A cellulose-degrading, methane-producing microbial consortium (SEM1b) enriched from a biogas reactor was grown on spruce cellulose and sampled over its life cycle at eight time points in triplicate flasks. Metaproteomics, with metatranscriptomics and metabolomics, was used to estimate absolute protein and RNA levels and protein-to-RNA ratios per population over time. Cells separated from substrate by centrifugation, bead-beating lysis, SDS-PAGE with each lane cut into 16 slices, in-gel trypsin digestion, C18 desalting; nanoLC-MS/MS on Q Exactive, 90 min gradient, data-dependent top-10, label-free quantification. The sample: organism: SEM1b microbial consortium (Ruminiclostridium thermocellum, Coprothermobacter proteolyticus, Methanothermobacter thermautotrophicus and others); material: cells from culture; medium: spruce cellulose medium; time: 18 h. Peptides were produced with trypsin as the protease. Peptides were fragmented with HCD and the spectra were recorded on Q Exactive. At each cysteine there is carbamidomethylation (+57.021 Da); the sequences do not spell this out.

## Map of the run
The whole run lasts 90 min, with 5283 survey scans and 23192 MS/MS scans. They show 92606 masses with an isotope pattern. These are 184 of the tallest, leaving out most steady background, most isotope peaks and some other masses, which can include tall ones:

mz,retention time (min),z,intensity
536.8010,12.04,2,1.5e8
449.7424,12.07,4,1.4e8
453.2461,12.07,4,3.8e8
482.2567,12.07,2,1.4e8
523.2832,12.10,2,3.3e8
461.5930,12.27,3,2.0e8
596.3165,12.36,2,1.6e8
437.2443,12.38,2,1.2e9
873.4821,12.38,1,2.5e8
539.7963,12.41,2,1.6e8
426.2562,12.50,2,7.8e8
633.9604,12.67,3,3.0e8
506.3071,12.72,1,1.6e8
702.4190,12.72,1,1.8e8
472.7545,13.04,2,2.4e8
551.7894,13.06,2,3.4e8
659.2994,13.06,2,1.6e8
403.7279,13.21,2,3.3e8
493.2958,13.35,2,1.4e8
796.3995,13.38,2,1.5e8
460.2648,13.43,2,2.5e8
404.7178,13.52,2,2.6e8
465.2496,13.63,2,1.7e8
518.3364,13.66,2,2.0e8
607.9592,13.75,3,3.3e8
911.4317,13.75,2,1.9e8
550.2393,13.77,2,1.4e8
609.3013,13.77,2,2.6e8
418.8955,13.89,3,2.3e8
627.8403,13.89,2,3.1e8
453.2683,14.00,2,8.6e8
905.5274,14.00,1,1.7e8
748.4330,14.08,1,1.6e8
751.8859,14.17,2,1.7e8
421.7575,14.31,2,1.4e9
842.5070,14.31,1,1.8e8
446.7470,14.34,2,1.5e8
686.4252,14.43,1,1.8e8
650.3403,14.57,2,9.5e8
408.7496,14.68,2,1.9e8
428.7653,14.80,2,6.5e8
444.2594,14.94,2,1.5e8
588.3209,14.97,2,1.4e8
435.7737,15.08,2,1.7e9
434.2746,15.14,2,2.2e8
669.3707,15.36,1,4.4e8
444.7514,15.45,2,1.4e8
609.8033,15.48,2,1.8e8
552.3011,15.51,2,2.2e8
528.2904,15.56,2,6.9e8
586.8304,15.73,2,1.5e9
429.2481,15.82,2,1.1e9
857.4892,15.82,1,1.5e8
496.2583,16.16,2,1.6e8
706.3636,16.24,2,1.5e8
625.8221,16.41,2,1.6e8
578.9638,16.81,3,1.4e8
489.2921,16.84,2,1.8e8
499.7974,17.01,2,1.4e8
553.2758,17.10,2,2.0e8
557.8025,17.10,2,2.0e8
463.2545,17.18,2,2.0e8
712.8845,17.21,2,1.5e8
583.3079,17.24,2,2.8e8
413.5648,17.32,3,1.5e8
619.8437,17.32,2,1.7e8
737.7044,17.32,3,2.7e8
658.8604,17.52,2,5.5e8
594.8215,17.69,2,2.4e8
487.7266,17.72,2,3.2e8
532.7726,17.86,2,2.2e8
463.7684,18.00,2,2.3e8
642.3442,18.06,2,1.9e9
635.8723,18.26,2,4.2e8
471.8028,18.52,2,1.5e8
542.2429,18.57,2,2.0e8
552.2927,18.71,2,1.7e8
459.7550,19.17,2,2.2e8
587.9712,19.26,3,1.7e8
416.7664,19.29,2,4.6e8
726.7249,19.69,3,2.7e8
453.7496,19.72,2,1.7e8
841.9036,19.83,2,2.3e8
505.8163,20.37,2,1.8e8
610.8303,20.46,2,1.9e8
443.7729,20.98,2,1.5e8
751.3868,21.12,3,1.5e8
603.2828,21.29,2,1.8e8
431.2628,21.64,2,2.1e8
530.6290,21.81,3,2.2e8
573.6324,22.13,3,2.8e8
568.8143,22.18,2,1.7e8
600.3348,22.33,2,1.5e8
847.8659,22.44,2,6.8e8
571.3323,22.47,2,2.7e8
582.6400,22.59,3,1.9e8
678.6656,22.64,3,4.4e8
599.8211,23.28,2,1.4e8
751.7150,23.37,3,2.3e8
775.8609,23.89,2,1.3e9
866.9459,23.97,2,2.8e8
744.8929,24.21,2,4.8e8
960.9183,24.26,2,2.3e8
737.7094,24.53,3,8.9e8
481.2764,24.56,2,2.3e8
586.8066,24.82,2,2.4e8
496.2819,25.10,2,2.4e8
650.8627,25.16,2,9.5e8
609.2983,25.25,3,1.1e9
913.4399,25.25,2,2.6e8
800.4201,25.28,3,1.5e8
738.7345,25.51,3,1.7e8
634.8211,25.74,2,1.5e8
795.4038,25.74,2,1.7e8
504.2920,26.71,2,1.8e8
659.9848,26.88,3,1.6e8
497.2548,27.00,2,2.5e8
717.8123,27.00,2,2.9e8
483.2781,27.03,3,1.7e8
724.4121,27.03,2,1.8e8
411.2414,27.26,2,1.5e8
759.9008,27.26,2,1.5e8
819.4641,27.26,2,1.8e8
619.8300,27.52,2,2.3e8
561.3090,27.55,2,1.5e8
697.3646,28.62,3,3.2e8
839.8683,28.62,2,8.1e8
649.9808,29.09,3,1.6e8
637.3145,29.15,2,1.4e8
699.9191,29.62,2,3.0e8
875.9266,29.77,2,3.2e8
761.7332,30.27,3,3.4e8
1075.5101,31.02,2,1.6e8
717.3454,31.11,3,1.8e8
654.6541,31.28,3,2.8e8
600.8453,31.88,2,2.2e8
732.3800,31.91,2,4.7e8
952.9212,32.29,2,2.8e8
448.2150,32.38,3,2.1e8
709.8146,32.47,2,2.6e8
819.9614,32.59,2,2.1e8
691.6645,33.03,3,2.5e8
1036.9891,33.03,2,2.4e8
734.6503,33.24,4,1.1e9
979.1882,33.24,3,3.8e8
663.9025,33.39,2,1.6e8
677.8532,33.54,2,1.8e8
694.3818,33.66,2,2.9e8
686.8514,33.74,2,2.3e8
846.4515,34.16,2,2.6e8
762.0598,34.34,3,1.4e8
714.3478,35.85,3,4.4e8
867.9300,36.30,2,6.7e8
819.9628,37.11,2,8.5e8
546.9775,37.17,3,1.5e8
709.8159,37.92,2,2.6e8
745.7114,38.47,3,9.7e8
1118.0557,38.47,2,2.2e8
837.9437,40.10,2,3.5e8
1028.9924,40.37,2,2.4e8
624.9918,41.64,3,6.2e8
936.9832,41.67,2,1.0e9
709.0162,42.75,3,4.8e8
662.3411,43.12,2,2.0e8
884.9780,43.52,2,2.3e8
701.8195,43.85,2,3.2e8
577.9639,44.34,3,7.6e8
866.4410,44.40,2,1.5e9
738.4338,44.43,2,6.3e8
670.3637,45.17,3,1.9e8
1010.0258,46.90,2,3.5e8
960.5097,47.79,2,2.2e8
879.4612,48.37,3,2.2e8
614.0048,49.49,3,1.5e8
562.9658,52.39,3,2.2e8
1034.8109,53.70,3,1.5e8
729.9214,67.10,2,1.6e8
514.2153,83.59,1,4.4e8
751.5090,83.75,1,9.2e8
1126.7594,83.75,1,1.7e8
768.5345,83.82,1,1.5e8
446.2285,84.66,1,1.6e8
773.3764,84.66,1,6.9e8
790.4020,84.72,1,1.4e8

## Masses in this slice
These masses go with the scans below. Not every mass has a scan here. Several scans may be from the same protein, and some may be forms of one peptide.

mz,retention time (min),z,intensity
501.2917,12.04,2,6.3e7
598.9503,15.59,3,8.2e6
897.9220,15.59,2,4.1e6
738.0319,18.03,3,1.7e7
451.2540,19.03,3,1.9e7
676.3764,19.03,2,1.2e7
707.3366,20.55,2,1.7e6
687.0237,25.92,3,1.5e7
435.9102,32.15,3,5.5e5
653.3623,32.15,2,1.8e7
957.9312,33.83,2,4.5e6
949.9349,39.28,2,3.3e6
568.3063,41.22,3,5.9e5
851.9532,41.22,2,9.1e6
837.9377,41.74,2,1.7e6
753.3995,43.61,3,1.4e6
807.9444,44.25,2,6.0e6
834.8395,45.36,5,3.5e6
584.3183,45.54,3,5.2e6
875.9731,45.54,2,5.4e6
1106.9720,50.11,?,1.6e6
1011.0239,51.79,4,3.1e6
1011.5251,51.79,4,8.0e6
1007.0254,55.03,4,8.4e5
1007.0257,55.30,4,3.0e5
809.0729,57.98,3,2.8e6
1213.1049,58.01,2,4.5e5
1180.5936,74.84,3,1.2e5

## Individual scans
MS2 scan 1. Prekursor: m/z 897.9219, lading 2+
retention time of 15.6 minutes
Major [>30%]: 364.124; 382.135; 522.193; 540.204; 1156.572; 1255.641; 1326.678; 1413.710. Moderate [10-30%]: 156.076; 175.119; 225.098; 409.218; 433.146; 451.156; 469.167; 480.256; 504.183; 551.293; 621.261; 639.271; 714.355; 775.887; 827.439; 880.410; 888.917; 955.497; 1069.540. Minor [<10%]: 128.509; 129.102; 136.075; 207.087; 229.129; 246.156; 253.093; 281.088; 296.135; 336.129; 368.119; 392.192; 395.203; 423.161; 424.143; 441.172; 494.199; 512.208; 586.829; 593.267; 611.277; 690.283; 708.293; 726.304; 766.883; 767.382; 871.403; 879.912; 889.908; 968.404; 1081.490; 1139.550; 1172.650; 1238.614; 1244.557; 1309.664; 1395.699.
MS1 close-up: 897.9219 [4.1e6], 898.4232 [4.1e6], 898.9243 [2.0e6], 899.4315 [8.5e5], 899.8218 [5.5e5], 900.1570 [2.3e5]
Peak annotations: imm Y (136.08); y1 (175.12); internal HS-H2O (207.09); internal HS (225.10); y2-NH3 (229.13); y2 (246.16); internal DH (253.09); internal HSA (296.14); b3-H2O (364.12); b3 (382.14); y3-NH3 (392.19); internal HSAV (395.20); y3 (409.22); a4 (441.17); b4-H2O (451.16); b4 (469.17); y4 (480.26); a5 (512.21); b5-H2O (522.19); b5 (540.20); y5 (551.29); a6 (611.28); b6-H2O (621.26); b6 (639.27); b7-H2O (708.29); y6 (714.36); b7 (726.30); y14-H2O++ (766.88); y14-H2O++ M+1 (767.38); y14++ (775.89); y7 (827.44); p-H2O++ (888.92); y8 (955.50); b9 (968.40); y9 (1069.54); b10 (1081.49); y10-NH3 (1139.55); y10 (1156.57); y11-NH3 (1238.61); b11 (1244.56); y11 (1255.64); y12 (1326.68); y13-H2O (1395.70); y13 (1413.71)
Top candidate: EDHSAVSNQLYAAYAR [99%]
Source protein: V-type ATP synthase beta chain (atpB, B5Y8B6, Coprothermobacter proteolyticus)

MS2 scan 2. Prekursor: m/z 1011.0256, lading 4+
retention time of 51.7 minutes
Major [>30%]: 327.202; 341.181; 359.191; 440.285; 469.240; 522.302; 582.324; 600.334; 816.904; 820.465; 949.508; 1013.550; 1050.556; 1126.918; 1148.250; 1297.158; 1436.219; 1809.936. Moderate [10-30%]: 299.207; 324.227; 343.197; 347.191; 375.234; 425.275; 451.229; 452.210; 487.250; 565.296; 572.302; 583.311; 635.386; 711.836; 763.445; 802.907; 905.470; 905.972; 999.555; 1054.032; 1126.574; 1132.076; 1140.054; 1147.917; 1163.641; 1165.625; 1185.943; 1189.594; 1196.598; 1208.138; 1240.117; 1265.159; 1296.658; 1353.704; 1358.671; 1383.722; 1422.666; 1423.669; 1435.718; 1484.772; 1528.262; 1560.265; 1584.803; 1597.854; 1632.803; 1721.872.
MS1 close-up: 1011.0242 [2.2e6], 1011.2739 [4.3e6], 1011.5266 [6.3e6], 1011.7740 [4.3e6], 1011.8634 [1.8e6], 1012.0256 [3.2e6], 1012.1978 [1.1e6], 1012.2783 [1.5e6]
Peak annotations: internal IPI (324.23); b4-H2O (341.18); internal ITQ (343.20); b4 (359.19); y3 (375.23); internal PILT (425.28); b5-H2O (469.24); b5 (487.25); y4 (522.30); y10++ (582.32); b6-NH3 (583.31); b6 (600.33); y5 (635.39); y6 (763.45); y7 (820.47); y16++ (905.47); y16++ M+1 (905.97); y8 (949.51); y9 (1050.56); y30+++ (1147.92); y30+++ M+1 (1148.25); y10 (1163.64); y22++ (1265.16); y12 (1383.72); y25++ (1435.72); y25++ M+1 (1436.22); y13 (1484.77); y14 (1597.85); y16 (1809.94)
Top candidate: GSITQIPILTM(ox)PEDDRTHPIPDLTGYITEGQIFLSR [90%]
Source protein: V-type ATP synthase beta chain (atpB, B5Y8B6, Coprothermobacter proteolyticus)

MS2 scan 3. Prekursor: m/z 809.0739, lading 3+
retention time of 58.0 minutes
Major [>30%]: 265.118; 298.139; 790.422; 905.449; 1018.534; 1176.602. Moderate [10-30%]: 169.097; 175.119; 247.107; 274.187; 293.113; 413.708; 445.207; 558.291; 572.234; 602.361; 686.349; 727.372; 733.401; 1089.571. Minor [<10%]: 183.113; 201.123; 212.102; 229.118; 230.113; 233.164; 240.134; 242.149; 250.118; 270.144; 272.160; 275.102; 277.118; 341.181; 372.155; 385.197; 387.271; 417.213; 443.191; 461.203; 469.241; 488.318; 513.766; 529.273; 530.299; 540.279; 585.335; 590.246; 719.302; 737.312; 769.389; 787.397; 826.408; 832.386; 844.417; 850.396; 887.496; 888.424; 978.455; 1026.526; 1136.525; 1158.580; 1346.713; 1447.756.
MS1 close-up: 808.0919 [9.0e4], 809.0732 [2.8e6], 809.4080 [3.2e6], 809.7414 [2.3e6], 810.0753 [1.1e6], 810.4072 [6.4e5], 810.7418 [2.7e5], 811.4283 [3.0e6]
Peak annotations: internal PA (169.10); y1 (175.12); internal IS-H2O (183.11); internal IS (201.12); internal QT-H2O (212.10); internal ID (229.12); internal QT (230.11); internal IQ (242.15); a2 (265.12); internal TGI (272.16); y2 (274.19); b2-H2O (275.10); internal EF (277.12); b2 (293.11); internal PAE (298.14); b3-H2O (372.16); y3 (387.27); b4-H2O (443.19); internal PAEF (445.21); b4 (461.20); y4 (488.32); internal PAEFI (558.29); b5-H2O (572.23); y5-NH3 (585.34); b5 (590.25); y5 (602.36); internal PAEFIQ (686.35); b6-H2O (719.30); y6 (733.40); b6 (737.31); y7 (790.42); b7-H2O (832.39); b7 (850.40); y8-NH3 (888.42); y8 (905.45); b8 (978.46); y9 (1018.53); y10 (1089.57); b10 (1136.53); y11 (1176.60); y13 (1346.71); y14 (1447.76)
Top candidate: EYPAEFIQTGISAIDGMNTLVR [99%]
Source protein: V-type ATP synthase beta chain (atpB, B5Y8B6, Coprothermobacter proteolyticus)

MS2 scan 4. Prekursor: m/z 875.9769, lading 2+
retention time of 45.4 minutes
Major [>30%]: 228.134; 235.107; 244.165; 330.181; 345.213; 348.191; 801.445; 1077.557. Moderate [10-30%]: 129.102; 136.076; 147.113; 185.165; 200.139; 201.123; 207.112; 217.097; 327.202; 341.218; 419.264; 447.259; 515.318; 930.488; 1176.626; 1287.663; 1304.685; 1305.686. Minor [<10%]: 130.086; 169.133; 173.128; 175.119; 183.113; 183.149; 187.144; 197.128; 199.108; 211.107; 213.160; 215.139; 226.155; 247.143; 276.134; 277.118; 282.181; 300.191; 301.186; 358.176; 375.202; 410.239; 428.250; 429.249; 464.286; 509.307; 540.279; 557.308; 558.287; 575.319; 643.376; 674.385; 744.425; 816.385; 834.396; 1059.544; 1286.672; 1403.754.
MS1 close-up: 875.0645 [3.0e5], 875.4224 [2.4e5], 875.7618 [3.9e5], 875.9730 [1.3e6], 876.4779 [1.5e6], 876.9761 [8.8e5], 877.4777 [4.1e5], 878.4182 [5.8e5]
Peak annotations: y1-H2O (129.10); y1-NH3 (130.09); y1 (147.11); internal SL-CO (173.13); internal SL-H2O (183.11); internal LV-CO (185.17); internal LT-CO (187.14); internal LT-H2O (197.13); internal TP (199.11); internal VQ-CO (200.14); internal SL (201.12); a2 (207.11); internal LV (213.16); internal LT (215.14); b2-H2O (217.10); y2-H2O (226.16); internal VQ (228.13); b2 (235.11); y2 (244.17); internal VF (247.14); internal FE (277.12); internal SLV-H2O (282.18); internal SLV (300.19); y3-H2O (327.20); b3-H2O (330.18); internal LVQ (341.22); y3 (345.21); b3 (348.19); internal QVF (375.20); a4 (419.26); internal SLVQ (428.25); b4-H2O (429.25); b4 (447.26); y5 (515.32); b5-H2O (557.31); b5-NH3 (558.29); b5 (575.32); y6 (643.38); b6 (674.39); y7 (744.43); y8 (801.45); y9 (930.49); y10-H2O (1059.54); y10 (1077.56); y11 (1176.63); y12-H2O (1286.67); y12-NH3 (1287.66); y12 (1304.69); y12 M+1 (1305.69); y13 (1403.75)
Top candidate: FSLVQVFEGTQGLTPK [90%]
Source protein: V-type ATP synthase beta chain (atpB, B5Y8B6, Coprothermobacter proteolyticus)

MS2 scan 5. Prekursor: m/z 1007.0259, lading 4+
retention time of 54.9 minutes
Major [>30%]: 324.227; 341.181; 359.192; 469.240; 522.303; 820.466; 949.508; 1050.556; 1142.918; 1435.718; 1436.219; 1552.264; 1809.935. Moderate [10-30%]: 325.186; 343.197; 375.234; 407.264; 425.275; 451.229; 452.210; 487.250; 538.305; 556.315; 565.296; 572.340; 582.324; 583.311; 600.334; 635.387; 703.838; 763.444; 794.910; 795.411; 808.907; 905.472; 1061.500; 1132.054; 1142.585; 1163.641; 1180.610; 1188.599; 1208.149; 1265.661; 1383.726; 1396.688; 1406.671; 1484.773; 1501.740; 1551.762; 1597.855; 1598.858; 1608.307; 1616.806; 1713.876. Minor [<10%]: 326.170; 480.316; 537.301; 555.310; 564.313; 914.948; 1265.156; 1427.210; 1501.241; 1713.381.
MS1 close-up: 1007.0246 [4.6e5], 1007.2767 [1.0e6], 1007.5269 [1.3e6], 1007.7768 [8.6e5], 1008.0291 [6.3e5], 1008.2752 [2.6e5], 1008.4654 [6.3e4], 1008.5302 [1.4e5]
Relative to scan 2, this peptide measures about 16.00 Da lighter. The peaks in common include scan 2's y10++, y12, y13, y14, y16, y16++, y22++ and y25++. Shifted by that mass, divided by the ion's charge: that scan's y30+++ to 1142.59.
Peak annotations: internal IPI (324.23); internal ITQ-H2O (325.19); internal IPD (326.17); b4-H2O (341.18); internal ITQ (343.20); b4 (359.19); y3 (375.23); internal PILT (425.28); b5-H2O (469.24); b5 (487.25); y4 (522.30); internal PILTM (556.32); a6 (572.34); y10++ (582.32); b6-NH3 (583.31); b6 (600.33); y5 (635.39); y6 (763.44); y7 (820.47); y16++ (905.47); y8 (949.51); y9 (1050.56); y30+++ (1142.59); y30+++ M+1 (1142.92); y10 (1163.64); y22++ (1265.16); y22++ M+1 (1265.66); y12 (1383.73); y25-NH3++ (1427.21); y25++ (1435.72); y25++ M+1 (1436.22); y13 (1484.77); y26++ (1501.24); y26++ M+1 (1501.74); y27++ (1551.76); y27++ M+1 (1552.26); y14 (1597.86); y14 M+1 (1598.86); y28++ (1608.31); y30++ (1713.38); y30++ M+1 (1713.88); y16 (1809.94)
Top candidate: GSITQIPILTMPEDDRTHPIPDLTGYITEGQIFLSR [99%]
Source protein: V-type ATP synthase beta chain (atpB, B5Y8B6, Coprothermobacter proteolyticus)

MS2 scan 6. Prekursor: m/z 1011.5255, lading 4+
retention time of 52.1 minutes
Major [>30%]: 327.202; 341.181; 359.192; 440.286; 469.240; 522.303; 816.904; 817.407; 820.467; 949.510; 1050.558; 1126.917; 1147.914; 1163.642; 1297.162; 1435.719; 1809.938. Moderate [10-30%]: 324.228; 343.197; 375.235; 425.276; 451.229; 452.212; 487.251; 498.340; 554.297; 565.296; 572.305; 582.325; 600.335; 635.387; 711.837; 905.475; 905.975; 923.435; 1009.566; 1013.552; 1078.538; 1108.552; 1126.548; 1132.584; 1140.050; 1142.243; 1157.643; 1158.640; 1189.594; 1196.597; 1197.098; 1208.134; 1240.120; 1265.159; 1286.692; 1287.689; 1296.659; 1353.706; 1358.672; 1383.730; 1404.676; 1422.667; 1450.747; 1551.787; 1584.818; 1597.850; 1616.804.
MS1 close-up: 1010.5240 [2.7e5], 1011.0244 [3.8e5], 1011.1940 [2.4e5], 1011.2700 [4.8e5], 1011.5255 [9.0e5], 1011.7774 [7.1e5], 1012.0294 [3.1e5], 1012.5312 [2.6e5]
Peak annotations: internal IPI (324.23); b4-H2O (341.18); internal ITQ (343.20); b4 (359.19); y3 (375.24); internal PILT (425.28); b5-H2O (469.24); b5 (487.25); y4 (522.30); y10++ (582.33); b6 (600.34); y5 (635.39); y7 (820.47); y16++ (905.48); y16++ M+1 (905.98); y8 (949.51); y9 (1050.56); y30+++ (1147.91); y10 (1163.64); y22++ (1265.16); y12 (1383.73); y25++ (1435.72); y14 (1597.85); y16 (1809.94)
Top candidate: GSITQIPILTM(ox)PEDDRTHPIPDLTGYITEGQIFLSR with an M+2 precursor [85%]; something else [15%]
Source protein: V-type ATP synthase beta chain (atpB, B5Y8B6, Coprothermobacter proteolyticus)

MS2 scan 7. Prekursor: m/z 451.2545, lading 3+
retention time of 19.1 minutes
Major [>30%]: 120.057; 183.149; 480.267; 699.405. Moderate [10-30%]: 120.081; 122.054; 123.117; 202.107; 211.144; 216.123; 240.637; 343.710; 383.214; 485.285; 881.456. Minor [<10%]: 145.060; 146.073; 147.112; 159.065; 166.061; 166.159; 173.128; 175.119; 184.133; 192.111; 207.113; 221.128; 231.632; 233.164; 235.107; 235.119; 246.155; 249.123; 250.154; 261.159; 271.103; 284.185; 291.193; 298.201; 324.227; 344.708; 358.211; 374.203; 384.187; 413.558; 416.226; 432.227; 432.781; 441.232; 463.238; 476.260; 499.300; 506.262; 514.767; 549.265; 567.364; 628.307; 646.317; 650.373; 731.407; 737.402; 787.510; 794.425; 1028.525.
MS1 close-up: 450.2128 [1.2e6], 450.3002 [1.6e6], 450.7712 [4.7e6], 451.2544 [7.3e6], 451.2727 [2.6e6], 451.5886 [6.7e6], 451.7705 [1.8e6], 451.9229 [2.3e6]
Peak annotations: imm F (120.08); internal SG (145.06); y1 (175.12); a2 (183.15); y3++ (192.11); internal FS-CO (207.11); b2 (211.14); internal IF-CO (233.16); internal FS (235.11); internal PH (235.12); y4++ (240.64); y2 (246.16); internal IF (261.16); b3 (324.23); internal PIF (358.21); y3 (383.21); y12+++ (413.56); y9-H2O++ (432.23); y9++ (441.23); y4-NH3 (463.24); y4 (480.27); y10++ (514.77); y6 (650.37); y7 (737.40); y8 (794.43); y9 (881.46); y10 (1028.53)
Top candidate: LPIFSGSGLPHAR [99%]
Source protein: V-type ATP synthase beta chain (atpB, B5Y8B6, Coprothermobacter proteolyticus)

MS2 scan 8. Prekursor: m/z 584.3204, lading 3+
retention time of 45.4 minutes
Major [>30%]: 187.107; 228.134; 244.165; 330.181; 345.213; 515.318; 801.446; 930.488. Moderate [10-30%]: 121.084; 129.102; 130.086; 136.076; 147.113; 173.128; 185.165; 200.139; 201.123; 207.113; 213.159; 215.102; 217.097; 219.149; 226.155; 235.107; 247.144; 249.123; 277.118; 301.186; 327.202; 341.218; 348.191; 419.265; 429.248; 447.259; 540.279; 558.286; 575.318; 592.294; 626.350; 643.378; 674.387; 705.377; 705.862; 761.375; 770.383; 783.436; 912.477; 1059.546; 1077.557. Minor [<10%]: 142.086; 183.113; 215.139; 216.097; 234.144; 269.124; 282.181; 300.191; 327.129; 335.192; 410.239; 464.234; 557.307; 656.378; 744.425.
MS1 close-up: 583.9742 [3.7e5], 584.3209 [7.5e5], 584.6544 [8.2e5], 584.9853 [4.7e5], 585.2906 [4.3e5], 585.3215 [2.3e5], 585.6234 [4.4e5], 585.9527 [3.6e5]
The same neutral mass as scan 4, at another charge and at about the same time. The peaks in common include scan 4's y2, y3, y5, y6, y7, y8, y9 and y10.
Peak annotations: y1-H2O (129.10); y1-NH3 (130.09); y1 (147.11); internal SL-CO (173.13); internal SL-H2O (183.11); internal LV-CO (185.17); internal VQ-CO (200.14); internal SL (201.12); a2 (207.11); internal LV (213.16); internal LT (215.14); b2-H2O (217.10); internal VF-CO (219.15); y2-H2O (226.16); internal VQ (228.13); b2 (235.11); y2 (244.17); internal VF (247.14); internal FE-CO (249.12); internal FE (277.12); internal SLV-H2O (282.18); internal SLV (300.19); y3-H2O (327.20); b3-H2O (330.18); internal LVQ (341.22); y3 (345.21); b3 (348.19); a4 (419.27); b4-H2O (429.25); b4 (447.26); y5 (515.32); b5-H2O (557.31); b5-NH3 (558.29); b5 (575.32); y6-NH3 (626.35); y6 (643.38); b6-H2O (656.38); b6 (674.39); y7 (744.43); y8-H2O (783.44); y8 (801.45); y9-H2O (912.48); y9 (930.49); y10-H2O (1059.55); y10 (1077.56)
Top candidate: FSLVQVFEGTQGLTPK [90%]
Source protein: V-type ATP synthase beta chain (atpB, B5Y8B6, Coprothermobacter proteolyticus)

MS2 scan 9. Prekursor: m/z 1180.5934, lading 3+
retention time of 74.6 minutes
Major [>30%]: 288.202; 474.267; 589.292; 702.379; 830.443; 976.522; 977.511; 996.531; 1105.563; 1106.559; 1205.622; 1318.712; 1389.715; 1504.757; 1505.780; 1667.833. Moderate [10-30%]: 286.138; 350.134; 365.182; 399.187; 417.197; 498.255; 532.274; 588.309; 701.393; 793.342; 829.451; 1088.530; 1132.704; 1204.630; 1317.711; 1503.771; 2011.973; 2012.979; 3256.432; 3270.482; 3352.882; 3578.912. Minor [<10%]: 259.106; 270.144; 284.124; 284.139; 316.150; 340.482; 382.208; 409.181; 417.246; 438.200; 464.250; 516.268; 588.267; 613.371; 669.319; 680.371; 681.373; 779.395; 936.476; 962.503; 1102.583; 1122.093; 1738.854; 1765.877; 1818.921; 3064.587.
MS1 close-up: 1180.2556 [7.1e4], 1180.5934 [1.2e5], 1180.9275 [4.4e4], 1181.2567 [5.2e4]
Peak annotations: b3-H2O (270.14); internal VEG (286.14); y2 (288.20); internal SEV (316.15); internal YGE (350.13); internal NGPL (382.21); b4-H2O (399.19); b4 (417.20); y3 (417.25); y4 (474.27); b5-H2O (498.26); b5 (516.27); y5 (589.29); b7-H2O (669.32); y6 (702.38); y7 (830.44); y8 (977.51); b10 (996.53); y9-H2O (1088.53); y9 (1106.56); y10 (1205.62); y11 (1318.71); y13 (1504.76); y14 (1667.83); y15 (1738.85); y18 (2011.97); y18 M+1 (2012.98)
Top candidate: SISEVNGPLVFVEGVSDAAYGELVEFQLN(deam)GEIR with an M+1 precursor [85%]; something else [15%]
Source protein: V-type ATP synthase beta chain (atpB, B5Y8B6, Coprothermobacter proteolyticus)

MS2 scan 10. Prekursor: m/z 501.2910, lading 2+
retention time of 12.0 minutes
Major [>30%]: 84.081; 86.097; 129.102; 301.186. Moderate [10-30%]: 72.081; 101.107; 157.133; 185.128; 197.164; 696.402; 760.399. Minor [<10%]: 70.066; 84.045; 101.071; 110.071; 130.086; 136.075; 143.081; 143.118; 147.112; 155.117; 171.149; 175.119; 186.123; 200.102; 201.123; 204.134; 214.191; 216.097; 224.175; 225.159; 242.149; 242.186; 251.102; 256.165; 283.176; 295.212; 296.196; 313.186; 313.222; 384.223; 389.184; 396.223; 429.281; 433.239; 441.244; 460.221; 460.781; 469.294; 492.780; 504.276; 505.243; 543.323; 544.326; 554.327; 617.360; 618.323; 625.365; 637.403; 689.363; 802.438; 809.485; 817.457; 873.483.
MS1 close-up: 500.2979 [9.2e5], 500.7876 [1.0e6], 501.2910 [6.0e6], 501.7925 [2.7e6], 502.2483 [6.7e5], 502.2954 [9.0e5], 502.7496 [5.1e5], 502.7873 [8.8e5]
Peak annotations: imm Q-NH3 (84.05); imm K-NH3 (84.08); imm L/I (86.10); imm Q (101.07); imm K (101.11); y1-H2O (129.10); y1-NH3 (130.09); y1 (147.11); a2 (157.13); b2 (185.13); y2-NH3 (201.12); b3 (256.17); b4 (384.22); y4 (433.24); y5 (504.28); y6 (617.36)
Top candidate: LAAQIASQAK with an M+1 precursor [80%]; something else [20%]
Source protein: V-type ATP synthase beta chain (atpB, B5Y8B6, Coprothermobacter proteolyticus), if the peptide is right

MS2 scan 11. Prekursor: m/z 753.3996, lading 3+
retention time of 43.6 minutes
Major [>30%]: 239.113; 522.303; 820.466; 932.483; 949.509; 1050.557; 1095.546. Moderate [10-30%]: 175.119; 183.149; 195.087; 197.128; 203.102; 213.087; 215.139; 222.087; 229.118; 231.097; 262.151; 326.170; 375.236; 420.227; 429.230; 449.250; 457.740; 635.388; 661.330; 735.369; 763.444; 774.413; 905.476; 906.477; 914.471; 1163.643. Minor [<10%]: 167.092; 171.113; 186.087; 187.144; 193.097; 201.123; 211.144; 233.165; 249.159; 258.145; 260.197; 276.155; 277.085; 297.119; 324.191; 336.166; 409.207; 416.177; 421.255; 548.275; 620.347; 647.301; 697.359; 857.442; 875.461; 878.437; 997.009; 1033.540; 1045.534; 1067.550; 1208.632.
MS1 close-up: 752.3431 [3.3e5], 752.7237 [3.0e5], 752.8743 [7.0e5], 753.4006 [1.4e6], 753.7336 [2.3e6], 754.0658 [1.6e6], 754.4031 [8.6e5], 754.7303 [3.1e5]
Relative to scan 5, this peptide measures about 1766.90 Da lighter. The peaks in common include scan 5's y4, y5, y6, y7, y8, y9, y10 and y16++.
Peak annotations: y1 (175.12); internal PI-CO (183.15); internal GQ (186.09); internal LT-CO (187.14); internal LT-H2O (197.13); internal LS (201.12); internal TE-CO (203.10); internal PI (211.14); internal PD (213.09); internal LT (215.14); internal DL (229.12); internal TE (231.10); b2 (239.11); y2 (262.15); internal IPD (326.17); b3 (336.17); y3 (375.24); internal TEGQ (416.18); a4 (421.26); b8-H2O++ (429.23); b4 (449.25); b9-H2O++ (457.74); y4 (522.30); b10++ (548.28); y5 (635.39); internal PDLTGY (647.30); b6 (661.33); y6 (763.44); b7 (774.41); y7 (820.47); b8 (875.46); y16++ (905.48); b9-H2O (914.47); b9 (932.48); y8 (949.51); y9 (1050.56); a10 (1067.55); b10 (1095.55); y10 (1163.64); b11 (1208.63)
Top candidate: THPIPDLTGYITEGQIFLSR [99%]
Source protein: V-type ATP synthase beta chain (atpB, B5Y8B6, Coprothermobacter proteolyticus)

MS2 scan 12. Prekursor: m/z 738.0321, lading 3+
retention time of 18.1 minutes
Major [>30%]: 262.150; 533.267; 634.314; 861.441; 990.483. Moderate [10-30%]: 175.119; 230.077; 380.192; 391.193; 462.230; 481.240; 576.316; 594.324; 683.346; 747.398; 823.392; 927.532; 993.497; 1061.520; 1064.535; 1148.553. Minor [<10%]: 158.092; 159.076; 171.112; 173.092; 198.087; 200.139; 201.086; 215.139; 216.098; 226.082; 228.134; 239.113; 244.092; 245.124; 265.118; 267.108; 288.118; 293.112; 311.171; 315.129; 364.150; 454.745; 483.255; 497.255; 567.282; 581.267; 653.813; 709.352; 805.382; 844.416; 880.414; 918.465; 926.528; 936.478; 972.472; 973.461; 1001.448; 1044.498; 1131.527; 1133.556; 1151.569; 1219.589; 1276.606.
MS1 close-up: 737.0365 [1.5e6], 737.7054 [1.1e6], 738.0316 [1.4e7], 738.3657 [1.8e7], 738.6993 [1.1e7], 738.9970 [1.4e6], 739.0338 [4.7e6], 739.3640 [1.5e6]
Peak annotations: no ion series assigned
Top candidate: unidentified
A peptide near this m/z would explain some peaks: LEHTINNLGASAENLTAAESR, 3+, precursor 737.70. Ions: y1 (175.12); y2 (262.15); b3 (380.19); y3 (391.19); y4 (462.23); b4 (481.24); y5 (533.27); b5 (594.32); y6 (634.31); y7 (747.40); y8 (861.44); y9 (990.48); y10 (1061.52); y11 (1148.55); y12 (1219.59); y13 (1276.61)

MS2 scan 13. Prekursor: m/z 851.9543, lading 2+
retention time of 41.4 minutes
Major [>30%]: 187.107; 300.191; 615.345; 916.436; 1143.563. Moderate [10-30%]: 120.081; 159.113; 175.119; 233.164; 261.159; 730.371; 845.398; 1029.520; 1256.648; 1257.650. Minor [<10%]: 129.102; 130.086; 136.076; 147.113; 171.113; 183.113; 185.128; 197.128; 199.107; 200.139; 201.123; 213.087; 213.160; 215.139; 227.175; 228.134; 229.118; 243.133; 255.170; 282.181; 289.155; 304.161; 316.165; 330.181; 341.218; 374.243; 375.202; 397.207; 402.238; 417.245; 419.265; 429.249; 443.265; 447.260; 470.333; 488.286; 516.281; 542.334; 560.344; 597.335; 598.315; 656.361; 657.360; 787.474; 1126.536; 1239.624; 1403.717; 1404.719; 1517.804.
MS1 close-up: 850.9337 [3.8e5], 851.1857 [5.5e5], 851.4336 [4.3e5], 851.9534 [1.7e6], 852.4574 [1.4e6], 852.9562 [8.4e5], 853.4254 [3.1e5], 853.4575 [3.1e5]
Peak annotations: imm F (120.08); a2 (159.11); internal PT-CO (171.11); y1 (175.12); internal LA (185.13); b2 (187.11); internal TI-H2O (197.13); internal PT (199.11); internal LN-CO (200.14); internal DP (213.09); internal VL (213.16); internal TI (215.14); internal LN (228.13); internal LF-CO (233.16); internal IE (243.13); internal LF (261.16); b3-H2O (282.18); b3 (300.19); y2 (304.16); internal LNL (341.22); internal LFL (374.24); internal FLN (375.20); y3 (417.25); a4 (419.27); b4-H2O (429.25); b4 (447.26); internal LFLN (488.29); b5-H2O (542.33); b5 (560.34); y5-H2O (597.34); y5-NH3 (598.32); y5 (615.35); b6-NH3 (657.36); y6 (730.37); b7 (787.47); y7 (845.40); y8 (916.44); y9 (1029.52); y10-NH3 (1126.54); y10 (1143.56); y11-NH3 (1239.62); y11 (1256.65); y11 M+1 (1257.65); y12 (1403.72); y12 M+1 (1404.72)
Top candidate: SVLFLNLADDPTIER [99%]
Source protein: V-type ATP synthase beta chain (atpB, B5Y8B6, Coprothermobacter proteolyticus)

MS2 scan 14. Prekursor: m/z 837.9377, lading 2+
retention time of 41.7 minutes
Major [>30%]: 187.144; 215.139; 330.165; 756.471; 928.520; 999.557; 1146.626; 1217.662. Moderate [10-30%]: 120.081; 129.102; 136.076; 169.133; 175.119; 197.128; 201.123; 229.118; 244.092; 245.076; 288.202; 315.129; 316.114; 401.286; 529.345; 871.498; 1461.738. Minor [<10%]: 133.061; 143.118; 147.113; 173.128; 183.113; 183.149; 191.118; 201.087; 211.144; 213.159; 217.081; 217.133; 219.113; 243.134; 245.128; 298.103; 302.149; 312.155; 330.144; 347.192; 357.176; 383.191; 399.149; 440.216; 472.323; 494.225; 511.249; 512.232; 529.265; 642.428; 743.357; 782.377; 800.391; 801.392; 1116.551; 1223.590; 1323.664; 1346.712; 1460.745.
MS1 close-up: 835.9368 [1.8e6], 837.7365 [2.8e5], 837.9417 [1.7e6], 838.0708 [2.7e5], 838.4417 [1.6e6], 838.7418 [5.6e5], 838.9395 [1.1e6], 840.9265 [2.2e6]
Peak annotations: no ion series assigned
Top candidate: unassigned

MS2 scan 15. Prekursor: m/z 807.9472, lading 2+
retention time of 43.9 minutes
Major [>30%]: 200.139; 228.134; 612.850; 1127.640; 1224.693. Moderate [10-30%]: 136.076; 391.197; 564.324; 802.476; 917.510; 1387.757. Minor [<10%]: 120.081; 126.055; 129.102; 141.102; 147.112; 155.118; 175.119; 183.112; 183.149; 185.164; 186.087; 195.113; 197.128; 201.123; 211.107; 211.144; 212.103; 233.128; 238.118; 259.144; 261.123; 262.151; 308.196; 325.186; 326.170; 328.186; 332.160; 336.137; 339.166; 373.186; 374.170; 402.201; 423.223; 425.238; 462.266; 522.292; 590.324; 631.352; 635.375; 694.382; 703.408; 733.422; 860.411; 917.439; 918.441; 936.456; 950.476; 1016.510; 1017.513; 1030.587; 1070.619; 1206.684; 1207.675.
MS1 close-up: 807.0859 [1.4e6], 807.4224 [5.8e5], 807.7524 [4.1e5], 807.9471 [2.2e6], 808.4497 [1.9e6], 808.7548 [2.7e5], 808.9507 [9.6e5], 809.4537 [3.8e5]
Peak annotations: imm Y (136.08); y1 (175.12); internal SL-H2O (183.11); internal PI-CO (183.15); internal PP (195.11); a2 (200.14); internal SL (201.12); b2-NH3 (211.11); internal PI (211.14); b2 (228.13); internal YP-CO (233.13); internal YP (261.12); y2 (262.15); internal PPI (308.20); internal PID (326.17); internal IDV (328.19); b3-H2O (373.19); b3-NH3 (374.17); b3 (391.20); internal PPID (423.22); internal PIDV (425.24); y4 (462.27); internal PPIDV (522.29); y10++ (564.32); y5 (590.32); y11++ (612.85); internal PPIDVL (635.38); y12++ (694.38); y6 (703.41); y7 (802.48); y8 (917.51); y9 (1030.59); y10 (1127.64); y11-H2O (1206.68); y11-NH3 (1207.68); y11 (1224.69); y12 (1387.76)
Top candidate: NIYPPIDVLQSLSR [99%]
Source protein: V-type ATP synthase beta chain (atpB, B5Y8B6, Coprothermobacter proteolyticus)

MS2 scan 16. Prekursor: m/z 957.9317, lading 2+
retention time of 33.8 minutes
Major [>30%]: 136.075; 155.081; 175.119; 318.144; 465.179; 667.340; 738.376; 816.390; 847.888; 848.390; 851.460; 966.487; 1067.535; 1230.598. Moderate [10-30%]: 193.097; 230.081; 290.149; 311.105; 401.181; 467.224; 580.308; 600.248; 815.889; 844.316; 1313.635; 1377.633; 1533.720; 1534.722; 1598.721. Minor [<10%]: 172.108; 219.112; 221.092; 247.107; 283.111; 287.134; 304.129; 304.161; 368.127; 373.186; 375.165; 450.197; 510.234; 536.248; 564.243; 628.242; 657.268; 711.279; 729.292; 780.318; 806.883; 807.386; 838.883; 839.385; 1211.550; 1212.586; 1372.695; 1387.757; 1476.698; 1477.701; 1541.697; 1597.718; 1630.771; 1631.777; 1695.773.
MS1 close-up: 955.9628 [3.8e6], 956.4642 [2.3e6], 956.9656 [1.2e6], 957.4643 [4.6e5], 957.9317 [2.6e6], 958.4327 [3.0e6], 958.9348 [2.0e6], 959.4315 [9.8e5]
Peak annotations: imm Y (136.08); internal PG (155.08); y1 (175.12); a2 (193.10); b2 (221.09); internal YM(ox)-CO (283.11); y2-NH3 (287.13); a3 (290.15); y2 (304.16); internal YM(ox) (311.11); b3 (318.14); internal GYM(ox) (368.13); b4 (375.17); y3-NH3 (450.20); internal PGYM(ox) (465.18); y3 (467.22); y4 (580.31); internal PGYM(ox)Y (628.24); y5 (667.34); internal PGYM(ox)YT (729.29); y6 (738.38); y14-CH4SO++ (815.89); y14-CH4SO++ M+1 (816.39); y14-H2O++ (838.88); y14-H2O++ M+1 (839.39); y14++ (847.89); y14++ M+1 (848.39); y7 (851.46); y8 (966.49); y9 (1067.54); y10-H2O (1212.59); y10 (1230.60); y11-CH4SO (1313.64); y11 (1377.63); y12-CH4SO (1476.70); y12-CH4SO M+1 (1477.70); y13-CH4SO (1533.72); y13-CH4SO M+1 (1534.72); y13 (1597.72); y13 M+1 (1598.72); y14-CH4SO (1630.77); y14-CH4SO M+1 (1631.78)
Top candidate: GYPGYM(ox)YTDLASIYER [50%]; GYPGYM(ox)YTDLASLYER [50%]
I/L variants: identical fragment masses.
Source protein: V-type ATP synthase beta chain (atpB, B5Y8B6, Coprothermobacter proteolyticus)

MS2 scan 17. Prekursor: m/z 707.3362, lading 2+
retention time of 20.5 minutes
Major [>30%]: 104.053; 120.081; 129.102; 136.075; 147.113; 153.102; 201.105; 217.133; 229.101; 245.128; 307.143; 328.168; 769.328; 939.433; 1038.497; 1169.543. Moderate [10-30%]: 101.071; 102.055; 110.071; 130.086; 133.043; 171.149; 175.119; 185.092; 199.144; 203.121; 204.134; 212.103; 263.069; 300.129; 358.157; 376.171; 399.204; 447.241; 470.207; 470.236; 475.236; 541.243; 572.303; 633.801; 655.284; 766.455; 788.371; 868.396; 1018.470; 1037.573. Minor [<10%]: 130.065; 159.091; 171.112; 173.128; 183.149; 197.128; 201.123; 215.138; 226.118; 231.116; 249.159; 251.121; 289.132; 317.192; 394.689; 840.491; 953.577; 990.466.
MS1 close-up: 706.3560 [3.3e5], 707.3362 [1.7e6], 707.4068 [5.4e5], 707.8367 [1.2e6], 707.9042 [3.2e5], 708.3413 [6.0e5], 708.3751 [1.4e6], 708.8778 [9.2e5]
Peak annotations: imm M (104.05); imm F (120.08); y1-H2O (129.10); y1-NH3 (130.09); imm C(cam) (133.04); imm Y (136.08); y1 (147.11); internal VA (171.11); internal PM-CO (201.11); internal MV-CO (203.12); a2 (217.13); internal PM (229.10); internal MV (231.12); b2 (245.13); y2-H2O (289.13); internal NNA (300.13); y2 (307.14); internal PMV (328.17); b3-H2O (358.16); b3 (376.17); internal PMVA (399.20); a4 (447.24); y3 (470.21); b4 (475.24); y4 (541.24); y11++ (633.80); y5 (655.28); y6 (769.33); y7 (868.40); y8 (939.43); y9 (1038.50); y10 (1169.54)
Top candidate: FPMVAVNNAYCK [99%]
Source protein: Adenosylhomocysteinase (ahcY, A3DEQ3, Acetivibrio thermocellus)

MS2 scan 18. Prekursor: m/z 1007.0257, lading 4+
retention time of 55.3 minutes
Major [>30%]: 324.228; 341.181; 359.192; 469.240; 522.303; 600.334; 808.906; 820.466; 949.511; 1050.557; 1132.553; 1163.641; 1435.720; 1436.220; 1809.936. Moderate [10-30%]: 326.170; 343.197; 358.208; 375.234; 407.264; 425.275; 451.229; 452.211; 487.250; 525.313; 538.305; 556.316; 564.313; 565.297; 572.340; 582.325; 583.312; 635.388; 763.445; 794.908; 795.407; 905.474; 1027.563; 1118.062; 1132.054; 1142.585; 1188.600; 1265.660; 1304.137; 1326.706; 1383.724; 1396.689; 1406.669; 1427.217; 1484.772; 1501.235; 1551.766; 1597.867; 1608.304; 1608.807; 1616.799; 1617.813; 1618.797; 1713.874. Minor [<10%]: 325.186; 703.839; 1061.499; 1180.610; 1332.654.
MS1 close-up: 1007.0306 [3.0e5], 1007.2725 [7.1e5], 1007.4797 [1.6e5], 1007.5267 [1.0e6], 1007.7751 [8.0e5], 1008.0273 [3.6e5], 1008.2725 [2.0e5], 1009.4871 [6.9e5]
The same precursor as scan 5 and at about the same time. The peaks in common include scan 5's y14, y16, y16++, y25++, y26++, y27++, y28++ and y30+++.
Peak annotations: internal IPI (324.23); internal ITQ-H2O (325.19); internal IPD (326.17); b4-H2O (341.18); internal ITQ (343.20); y3-NH3 (358.21); b4 (359.19); y3 (375.23); internal PILT (425.28); b5-H2O (469.24); b5 (487.25); y4 (522.30); internal PILTM (556.32); a6 (572.34); y10++ (582.33); b6-NH3 (583.31); b6 (600.33); y5 (635.39); y6 (763.45); y7 (820.47); y16++ (905.47); y8 (949.51); y9 (1050.56); y30+++ (1142.59); y10 (1163.64); y11 (1326.71); y12 (1383.72); y25-NH3++ (1427.22); y25++ (1435.72); y25++ M+1 (1436.22); y13 (1484.77); y26++ (1501.24); y27++ (1551.77); y14 (1597.87); y28++ (1608.30); y28++ M+1 (1608.81); y16 (1809.94)
Top candidate: GSITQIPILTMPEDDRTHPIPDLTGYITEGQIFLSR [99%]
Source protein: V-type ATP synthase beta chain (atpB, B5Y8B6, Coprothermobacter proteolyticus)

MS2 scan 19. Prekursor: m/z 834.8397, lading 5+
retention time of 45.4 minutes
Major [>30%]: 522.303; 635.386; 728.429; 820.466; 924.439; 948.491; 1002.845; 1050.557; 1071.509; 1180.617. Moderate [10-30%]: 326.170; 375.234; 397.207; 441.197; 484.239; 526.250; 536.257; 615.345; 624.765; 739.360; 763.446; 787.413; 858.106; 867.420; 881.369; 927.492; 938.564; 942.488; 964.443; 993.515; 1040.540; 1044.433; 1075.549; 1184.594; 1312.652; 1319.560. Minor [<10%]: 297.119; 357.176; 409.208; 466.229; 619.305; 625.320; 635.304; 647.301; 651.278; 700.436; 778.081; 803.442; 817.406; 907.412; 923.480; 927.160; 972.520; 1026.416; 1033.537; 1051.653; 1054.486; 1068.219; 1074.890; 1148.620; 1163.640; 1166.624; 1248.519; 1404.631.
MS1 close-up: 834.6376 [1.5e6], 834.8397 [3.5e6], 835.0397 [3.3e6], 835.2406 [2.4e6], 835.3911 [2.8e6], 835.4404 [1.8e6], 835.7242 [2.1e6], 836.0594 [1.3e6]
Peak annotations: internal IPD (326.17); y3 (375.23); internal PDLTG (484.24); y4 (522.30); b6 (615.35); y5 (635.39); internal PDLTGY (647.30); a7 (700.44); b7 (728.43); y6 (763.45); b21+++ (787.41); y7-NH3 (803.44); y7 (820.47); b23+++ (858.11); b9 (938.56); b26+++ (948.49); b27+++ (1002.85); y9-NH3 (1033.54); b28+++ (1040.54); y9 (1050.56); b10 (1051.65); b19++ (1075.55); y10 (1163.64); b21++ (1180.62)
Top candidate: KGSITQIPILTM(ox)PEDDRTHPIPDLTGYITEGQIFLSR with an M+1 precursor [85%]; something else [15%]
Source protein: V-type ATP synthase beta chain (atpB, B5Y8B6, Coprothermobacter proteolyticus)

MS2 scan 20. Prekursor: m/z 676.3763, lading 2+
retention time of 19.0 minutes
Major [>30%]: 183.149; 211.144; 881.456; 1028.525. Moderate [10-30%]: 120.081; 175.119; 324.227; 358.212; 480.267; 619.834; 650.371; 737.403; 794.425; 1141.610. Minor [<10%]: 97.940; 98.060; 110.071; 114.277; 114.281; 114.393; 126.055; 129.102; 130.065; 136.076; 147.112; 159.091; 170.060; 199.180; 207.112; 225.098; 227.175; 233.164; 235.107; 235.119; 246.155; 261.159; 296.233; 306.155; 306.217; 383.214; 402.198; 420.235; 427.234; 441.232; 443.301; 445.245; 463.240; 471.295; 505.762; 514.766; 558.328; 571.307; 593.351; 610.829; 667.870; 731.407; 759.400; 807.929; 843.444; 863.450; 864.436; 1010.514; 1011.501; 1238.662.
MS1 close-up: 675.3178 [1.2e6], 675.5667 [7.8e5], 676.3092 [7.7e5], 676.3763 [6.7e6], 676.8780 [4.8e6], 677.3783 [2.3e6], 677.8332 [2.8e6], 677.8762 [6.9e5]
The same neutral mass as scan 7, at another charge and at about the same time. Shared peaks include that scan's y4, y6, y7, y8, y9, y9++, y10 and y10++.
Peak annotations: imm H (110.07); imm F (120.08); y1 (175.12); a2 (183.15); internal FS-CO (207.11); b2 (211.14); internal IF-CO (233.16); internal FS (235.11); internal PH (235.12); y2 (246.16); internal IF (261.16); a3 (296.23); internal PHA (306.16); b3-H2O (306.22); b3 (324.23); internal PIF (358.21); y3 (383.21); y9++ (441.23); a4 (443.30); internal PIFS (445.25); y4-NH3 (463.24); b4 (471.30); y4 (480.27); y10-H2O++ (505.76); y10++ (514.77); b5 (558.33); y11++ (571.31); y5 (593.35); y12-H2O++ (610.83); y12++ (619.83); y6 (650.37); a8 (731.41); y7 (737.40); b8 (759.40); y8 (794.43); y9-H2O (863.45); y9-NH3 (864.44); y9 (881.46); y10-H2O (1010.51); y10-NH3 (1011.50); y10 (1028.53); y11 (1141.61); y12 (1238.66)
Top candidate: LPIFSGSGLPHAR [99%]
Source protein: V-type ATP synthase beta chain (atpB, B5Y8B6, Coprothermobacter proteolyticus)

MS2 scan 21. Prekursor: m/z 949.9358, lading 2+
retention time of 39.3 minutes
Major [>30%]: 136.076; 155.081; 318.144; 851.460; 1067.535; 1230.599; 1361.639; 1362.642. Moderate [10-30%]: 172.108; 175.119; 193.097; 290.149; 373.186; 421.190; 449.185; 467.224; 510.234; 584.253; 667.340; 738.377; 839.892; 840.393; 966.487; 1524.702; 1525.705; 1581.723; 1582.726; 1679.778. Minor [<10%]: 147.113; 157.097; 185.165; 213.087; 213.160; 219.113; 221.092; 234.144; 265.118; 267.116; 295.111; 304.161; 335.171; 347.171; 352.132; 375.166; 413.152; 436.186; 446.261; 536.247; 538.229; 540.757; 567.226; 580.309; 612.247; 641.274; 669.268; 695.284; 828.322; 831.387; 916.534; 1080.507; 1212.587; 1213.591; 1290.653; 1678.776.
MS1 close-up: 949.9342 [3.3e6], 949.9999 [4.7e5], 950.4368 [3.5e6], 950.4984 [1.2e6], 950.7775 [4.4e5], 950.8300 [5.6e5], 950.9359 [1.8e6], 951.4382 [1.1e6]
Peak annotations: imm Y (136.08); internal PG (155.08); y1 (175.12); a2 (193.10); b2 (221.09); internal YT (265.12); internal YM-CO (267.12); a3 (290.15); internal YM (295.11); y2 (304.16); b3 (318.14); a4 (347.17); internal GYM (352.13); b4 (375.17); internal PGYM (449.19); y3 (467.22); a5 (510.23); b5 (538.23); y4 (580.31); internal PGYMY (612.25); a6 (641.27); y5 (667.34); b6 (669.27); y6 (738.38); y14++ (839.89); y14++ M+1 (840.39); y7 (851.46); y8 (966.49); y9 (1067.54); y10-H2O (1212.59); y10-H2O M+1 (1213.59); y10 (1230.60); y11 (1361.64); y11 M+1 (1362.64); y12 (1524.70); y12 M+1 (1525.71); y13 (1581.72); y13 M+1 (1582.73); y14 (1678.78); y14 M+1 (1679.78)
Top candidate: GYPGYMYTDLASIYER [50%]; GYPGYMYTDLASLYER [50%]
I/L variants: identical fragment masses.
Source protein: V-type ATP synthase beta chain (atpB, B5Y8B6, Coprothermobacter proteolyticus)

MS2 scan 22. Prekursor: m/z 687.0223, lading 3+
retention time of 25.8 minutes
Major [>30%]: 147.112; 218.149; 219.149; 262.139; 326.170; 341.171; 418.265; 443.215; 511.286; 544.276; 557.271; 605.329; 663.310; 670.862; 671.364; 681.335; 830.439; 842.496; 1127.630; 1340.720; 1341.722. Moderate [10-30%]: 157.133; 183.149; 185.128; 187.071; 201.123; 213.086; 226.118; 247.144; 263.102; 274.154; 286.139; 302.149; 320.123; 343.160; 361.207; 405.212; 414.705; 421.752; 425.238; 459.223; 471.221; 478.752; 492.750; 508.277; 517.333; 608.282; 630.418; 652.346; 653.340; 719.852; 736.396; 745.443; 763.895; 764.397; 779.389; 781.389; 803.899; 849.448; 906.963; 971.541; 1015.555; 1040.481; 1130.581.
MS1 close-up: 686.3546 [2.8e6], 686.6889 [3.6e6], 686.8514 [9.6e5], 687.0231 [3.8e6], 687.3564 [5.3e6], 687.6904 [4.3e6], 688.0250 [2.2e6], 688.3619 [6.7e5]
Peak annotations: y1 (147.11); a2 (219.15); b2 (247.14); y2 (262.14); internal DGL (286.14); internal FDG (320.12); internal PLD (326.17); internal DGLG (343.16); y3 (361.21); internal PFVD (459.22); y4 (508.28); internal PLDGK (511.29); y5 (605.33); y12++ (670.86); y12++ M+1 (671.36); y14++ (763.90); y14++ M+1 (764.40); y7 (830.44); y9 (1015.56); y10 (1130.58); y12 (1340.72); y12 M+1 (1341.72)
Top candidate: VFDGLGEPLDGKPQPFVDK with an M+1 precursor [99%]
Source protein: V-type ATP synthase beta chain (atpB, B5Y8B6, Coprothermobacter proteolyticus)

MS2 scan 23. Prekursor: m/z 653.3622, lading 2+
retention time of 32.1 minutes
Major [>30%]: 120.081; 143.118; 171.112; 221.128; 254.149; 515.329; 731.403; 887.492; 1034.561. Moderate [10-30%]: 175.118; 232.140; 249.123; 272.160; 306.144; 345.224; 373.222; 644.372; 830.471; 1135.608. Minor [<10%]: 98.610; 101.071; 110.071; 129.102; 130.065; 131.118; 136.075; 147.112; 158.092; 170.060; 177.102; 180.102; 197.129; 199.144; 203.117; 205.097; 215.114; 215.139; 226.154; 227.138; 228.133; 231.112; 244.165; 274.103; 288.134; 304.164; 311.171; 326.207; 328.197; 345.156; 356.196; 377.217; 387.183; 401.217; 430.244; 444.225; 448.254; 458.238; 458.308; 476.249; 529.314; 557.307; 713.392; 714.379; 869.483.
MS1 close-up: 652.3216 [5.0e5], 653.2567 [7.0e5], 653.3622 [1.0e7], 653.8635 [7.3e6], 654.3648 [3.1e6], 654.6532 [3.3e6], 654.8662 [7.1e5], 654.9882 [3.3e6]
Peak annotations: imm F (120.08); a2 (143.12); y1-NH3 (158.09); b2 (171.11); y1 (175.12); internal FG-CO (177.10); internal LT-H2O (197.13); internal FG (205.10); y2-NH3 (215.11); internal LT (215.14); internal TF-CO (221.13); internal TF-H2O (231.11); y2 (232.14); a3 (244.17); internal TF (249.12); b3-H2O (254.15); b3 (272.16); internal SEG (274.10); internal TFG-H2O (288.13); internal FGV (304.16); internal TFG (306.14); y3-NH3 (328.20); y3 (345.22); b4-H2O (401.22); a5 (448.25); b5-H2O (458.24); y4 (458.31); b5 (476.25); y5 (515.33); b6-H2O (557.31); y6 (644.37); y7-H2O (713.39); y7-NH3 (714.38); y7 (731.40); y8 (830.47); y9-H2O (869.48); y9 (887.49); y10 (1034.56); y11 (1135.61)
Top candidate: GLTFGVSEGILGR [99%]
Source protein: V-type ATP synthase beta chain (atpB, B5Y8B6, Coprothermobacter proteolyticus)

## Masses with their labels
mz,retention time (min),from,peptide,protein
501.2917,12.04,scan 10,LAAQIASQAK with an M+1 precursor (uncertain),"atpB, if the peptide is right"
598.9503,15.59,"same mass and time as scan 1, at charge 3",EDHSAVSNQLYAAYAR,atpB
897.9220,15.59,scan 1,EDHSAVSNQLYAAYAR,atpB
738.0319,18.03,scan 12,unassigned,-
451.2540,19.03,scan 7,LPIFSGSGLPHAR,atpB
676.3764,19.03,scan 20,LPIFSGSGLPHAR,atpB
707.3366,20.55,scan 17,FPMVAVNNAYCK,ahcY
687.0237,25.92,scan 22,VFDGLGEPLDGKPQPFVDK with an M+1 precursor,atpB
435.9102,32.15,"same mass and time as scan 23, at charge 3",GLTFGVSEGILGR,atpB
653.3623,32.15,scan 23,GLTFGVSEGILGR,atpB
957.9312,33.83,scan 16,GYPGYM(ox)YTDLASIYER (I or L uncertain),atpB
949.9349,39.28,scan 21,GYPGYMYTDLASIYER (I or L uncertain),atpB
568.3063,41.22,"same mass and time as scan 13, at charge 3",SVLFLNLADDPTIER,atpB
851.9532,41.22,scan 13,SVLFLNLADDPTIER,atpB
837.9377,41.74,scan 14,unassigned,-
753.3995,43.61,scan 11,THPIPDLTGYITEGQIFLSR,atpB
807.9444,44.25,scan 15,NIYPPIDVLQSLSR,atpB
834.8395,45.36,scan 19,KGSITQIPILTM(ox)PEDDRTHPIPDLTGYITEGQIFLSR with an M+1 precursor,atpB
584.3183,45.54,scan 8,FSLVQVFEGTQGLTPK,atpB
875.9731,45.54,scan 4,FSLVQVFEGTQGLTPK,atpB
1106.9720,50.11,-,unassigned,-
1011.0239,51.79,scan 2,GSITQIPILTM(ox)PEDDRTHPIPDLTGYITEGQIFLSR,atpB
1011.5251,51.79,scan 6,GSITQIPILTM(ox)PEDDRTHPIPDLTGYITEGQIFLSR with an M+2 precursor,atpB
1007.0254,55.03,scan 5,GSITQIPILTMPEDDRTHPIPDLTGYITEGQIFLSR,atpB
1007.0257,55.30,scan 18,GSITQIPILTMPEDDRTHPIPDLTGYITEGQIFLSR,atpB
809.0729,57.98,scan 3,EYPAEFIQTGISAIDGMNTLVR,atpB
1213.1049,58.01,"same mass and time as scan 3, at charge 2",EYPAEFIQTGISAIDGMNTLVR,atpB
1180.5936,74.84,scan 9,SISEVNGPLVFVEGVSDAAYGELVEFQLN(deam)GEIR with an M+1 precursor,atpB

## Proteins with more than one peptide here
- Scans 1, 2, 3, 4, 5, 6, 7, 8, 9, 11, 13, 15, 16, 18, 19, 20, 21, 22 and 23: 13 peptides of V-type ATP synthase beta chain (atpB, B5Y8B6, Coprothermobacter proteolyticus). These scans cover residues 7-39, 50-65, 75-106, 121-142, 146-158, 206-220, 271-286, 294-330, 336-349 and 362-377 of its 458 residues. Scan 10 may belong here too.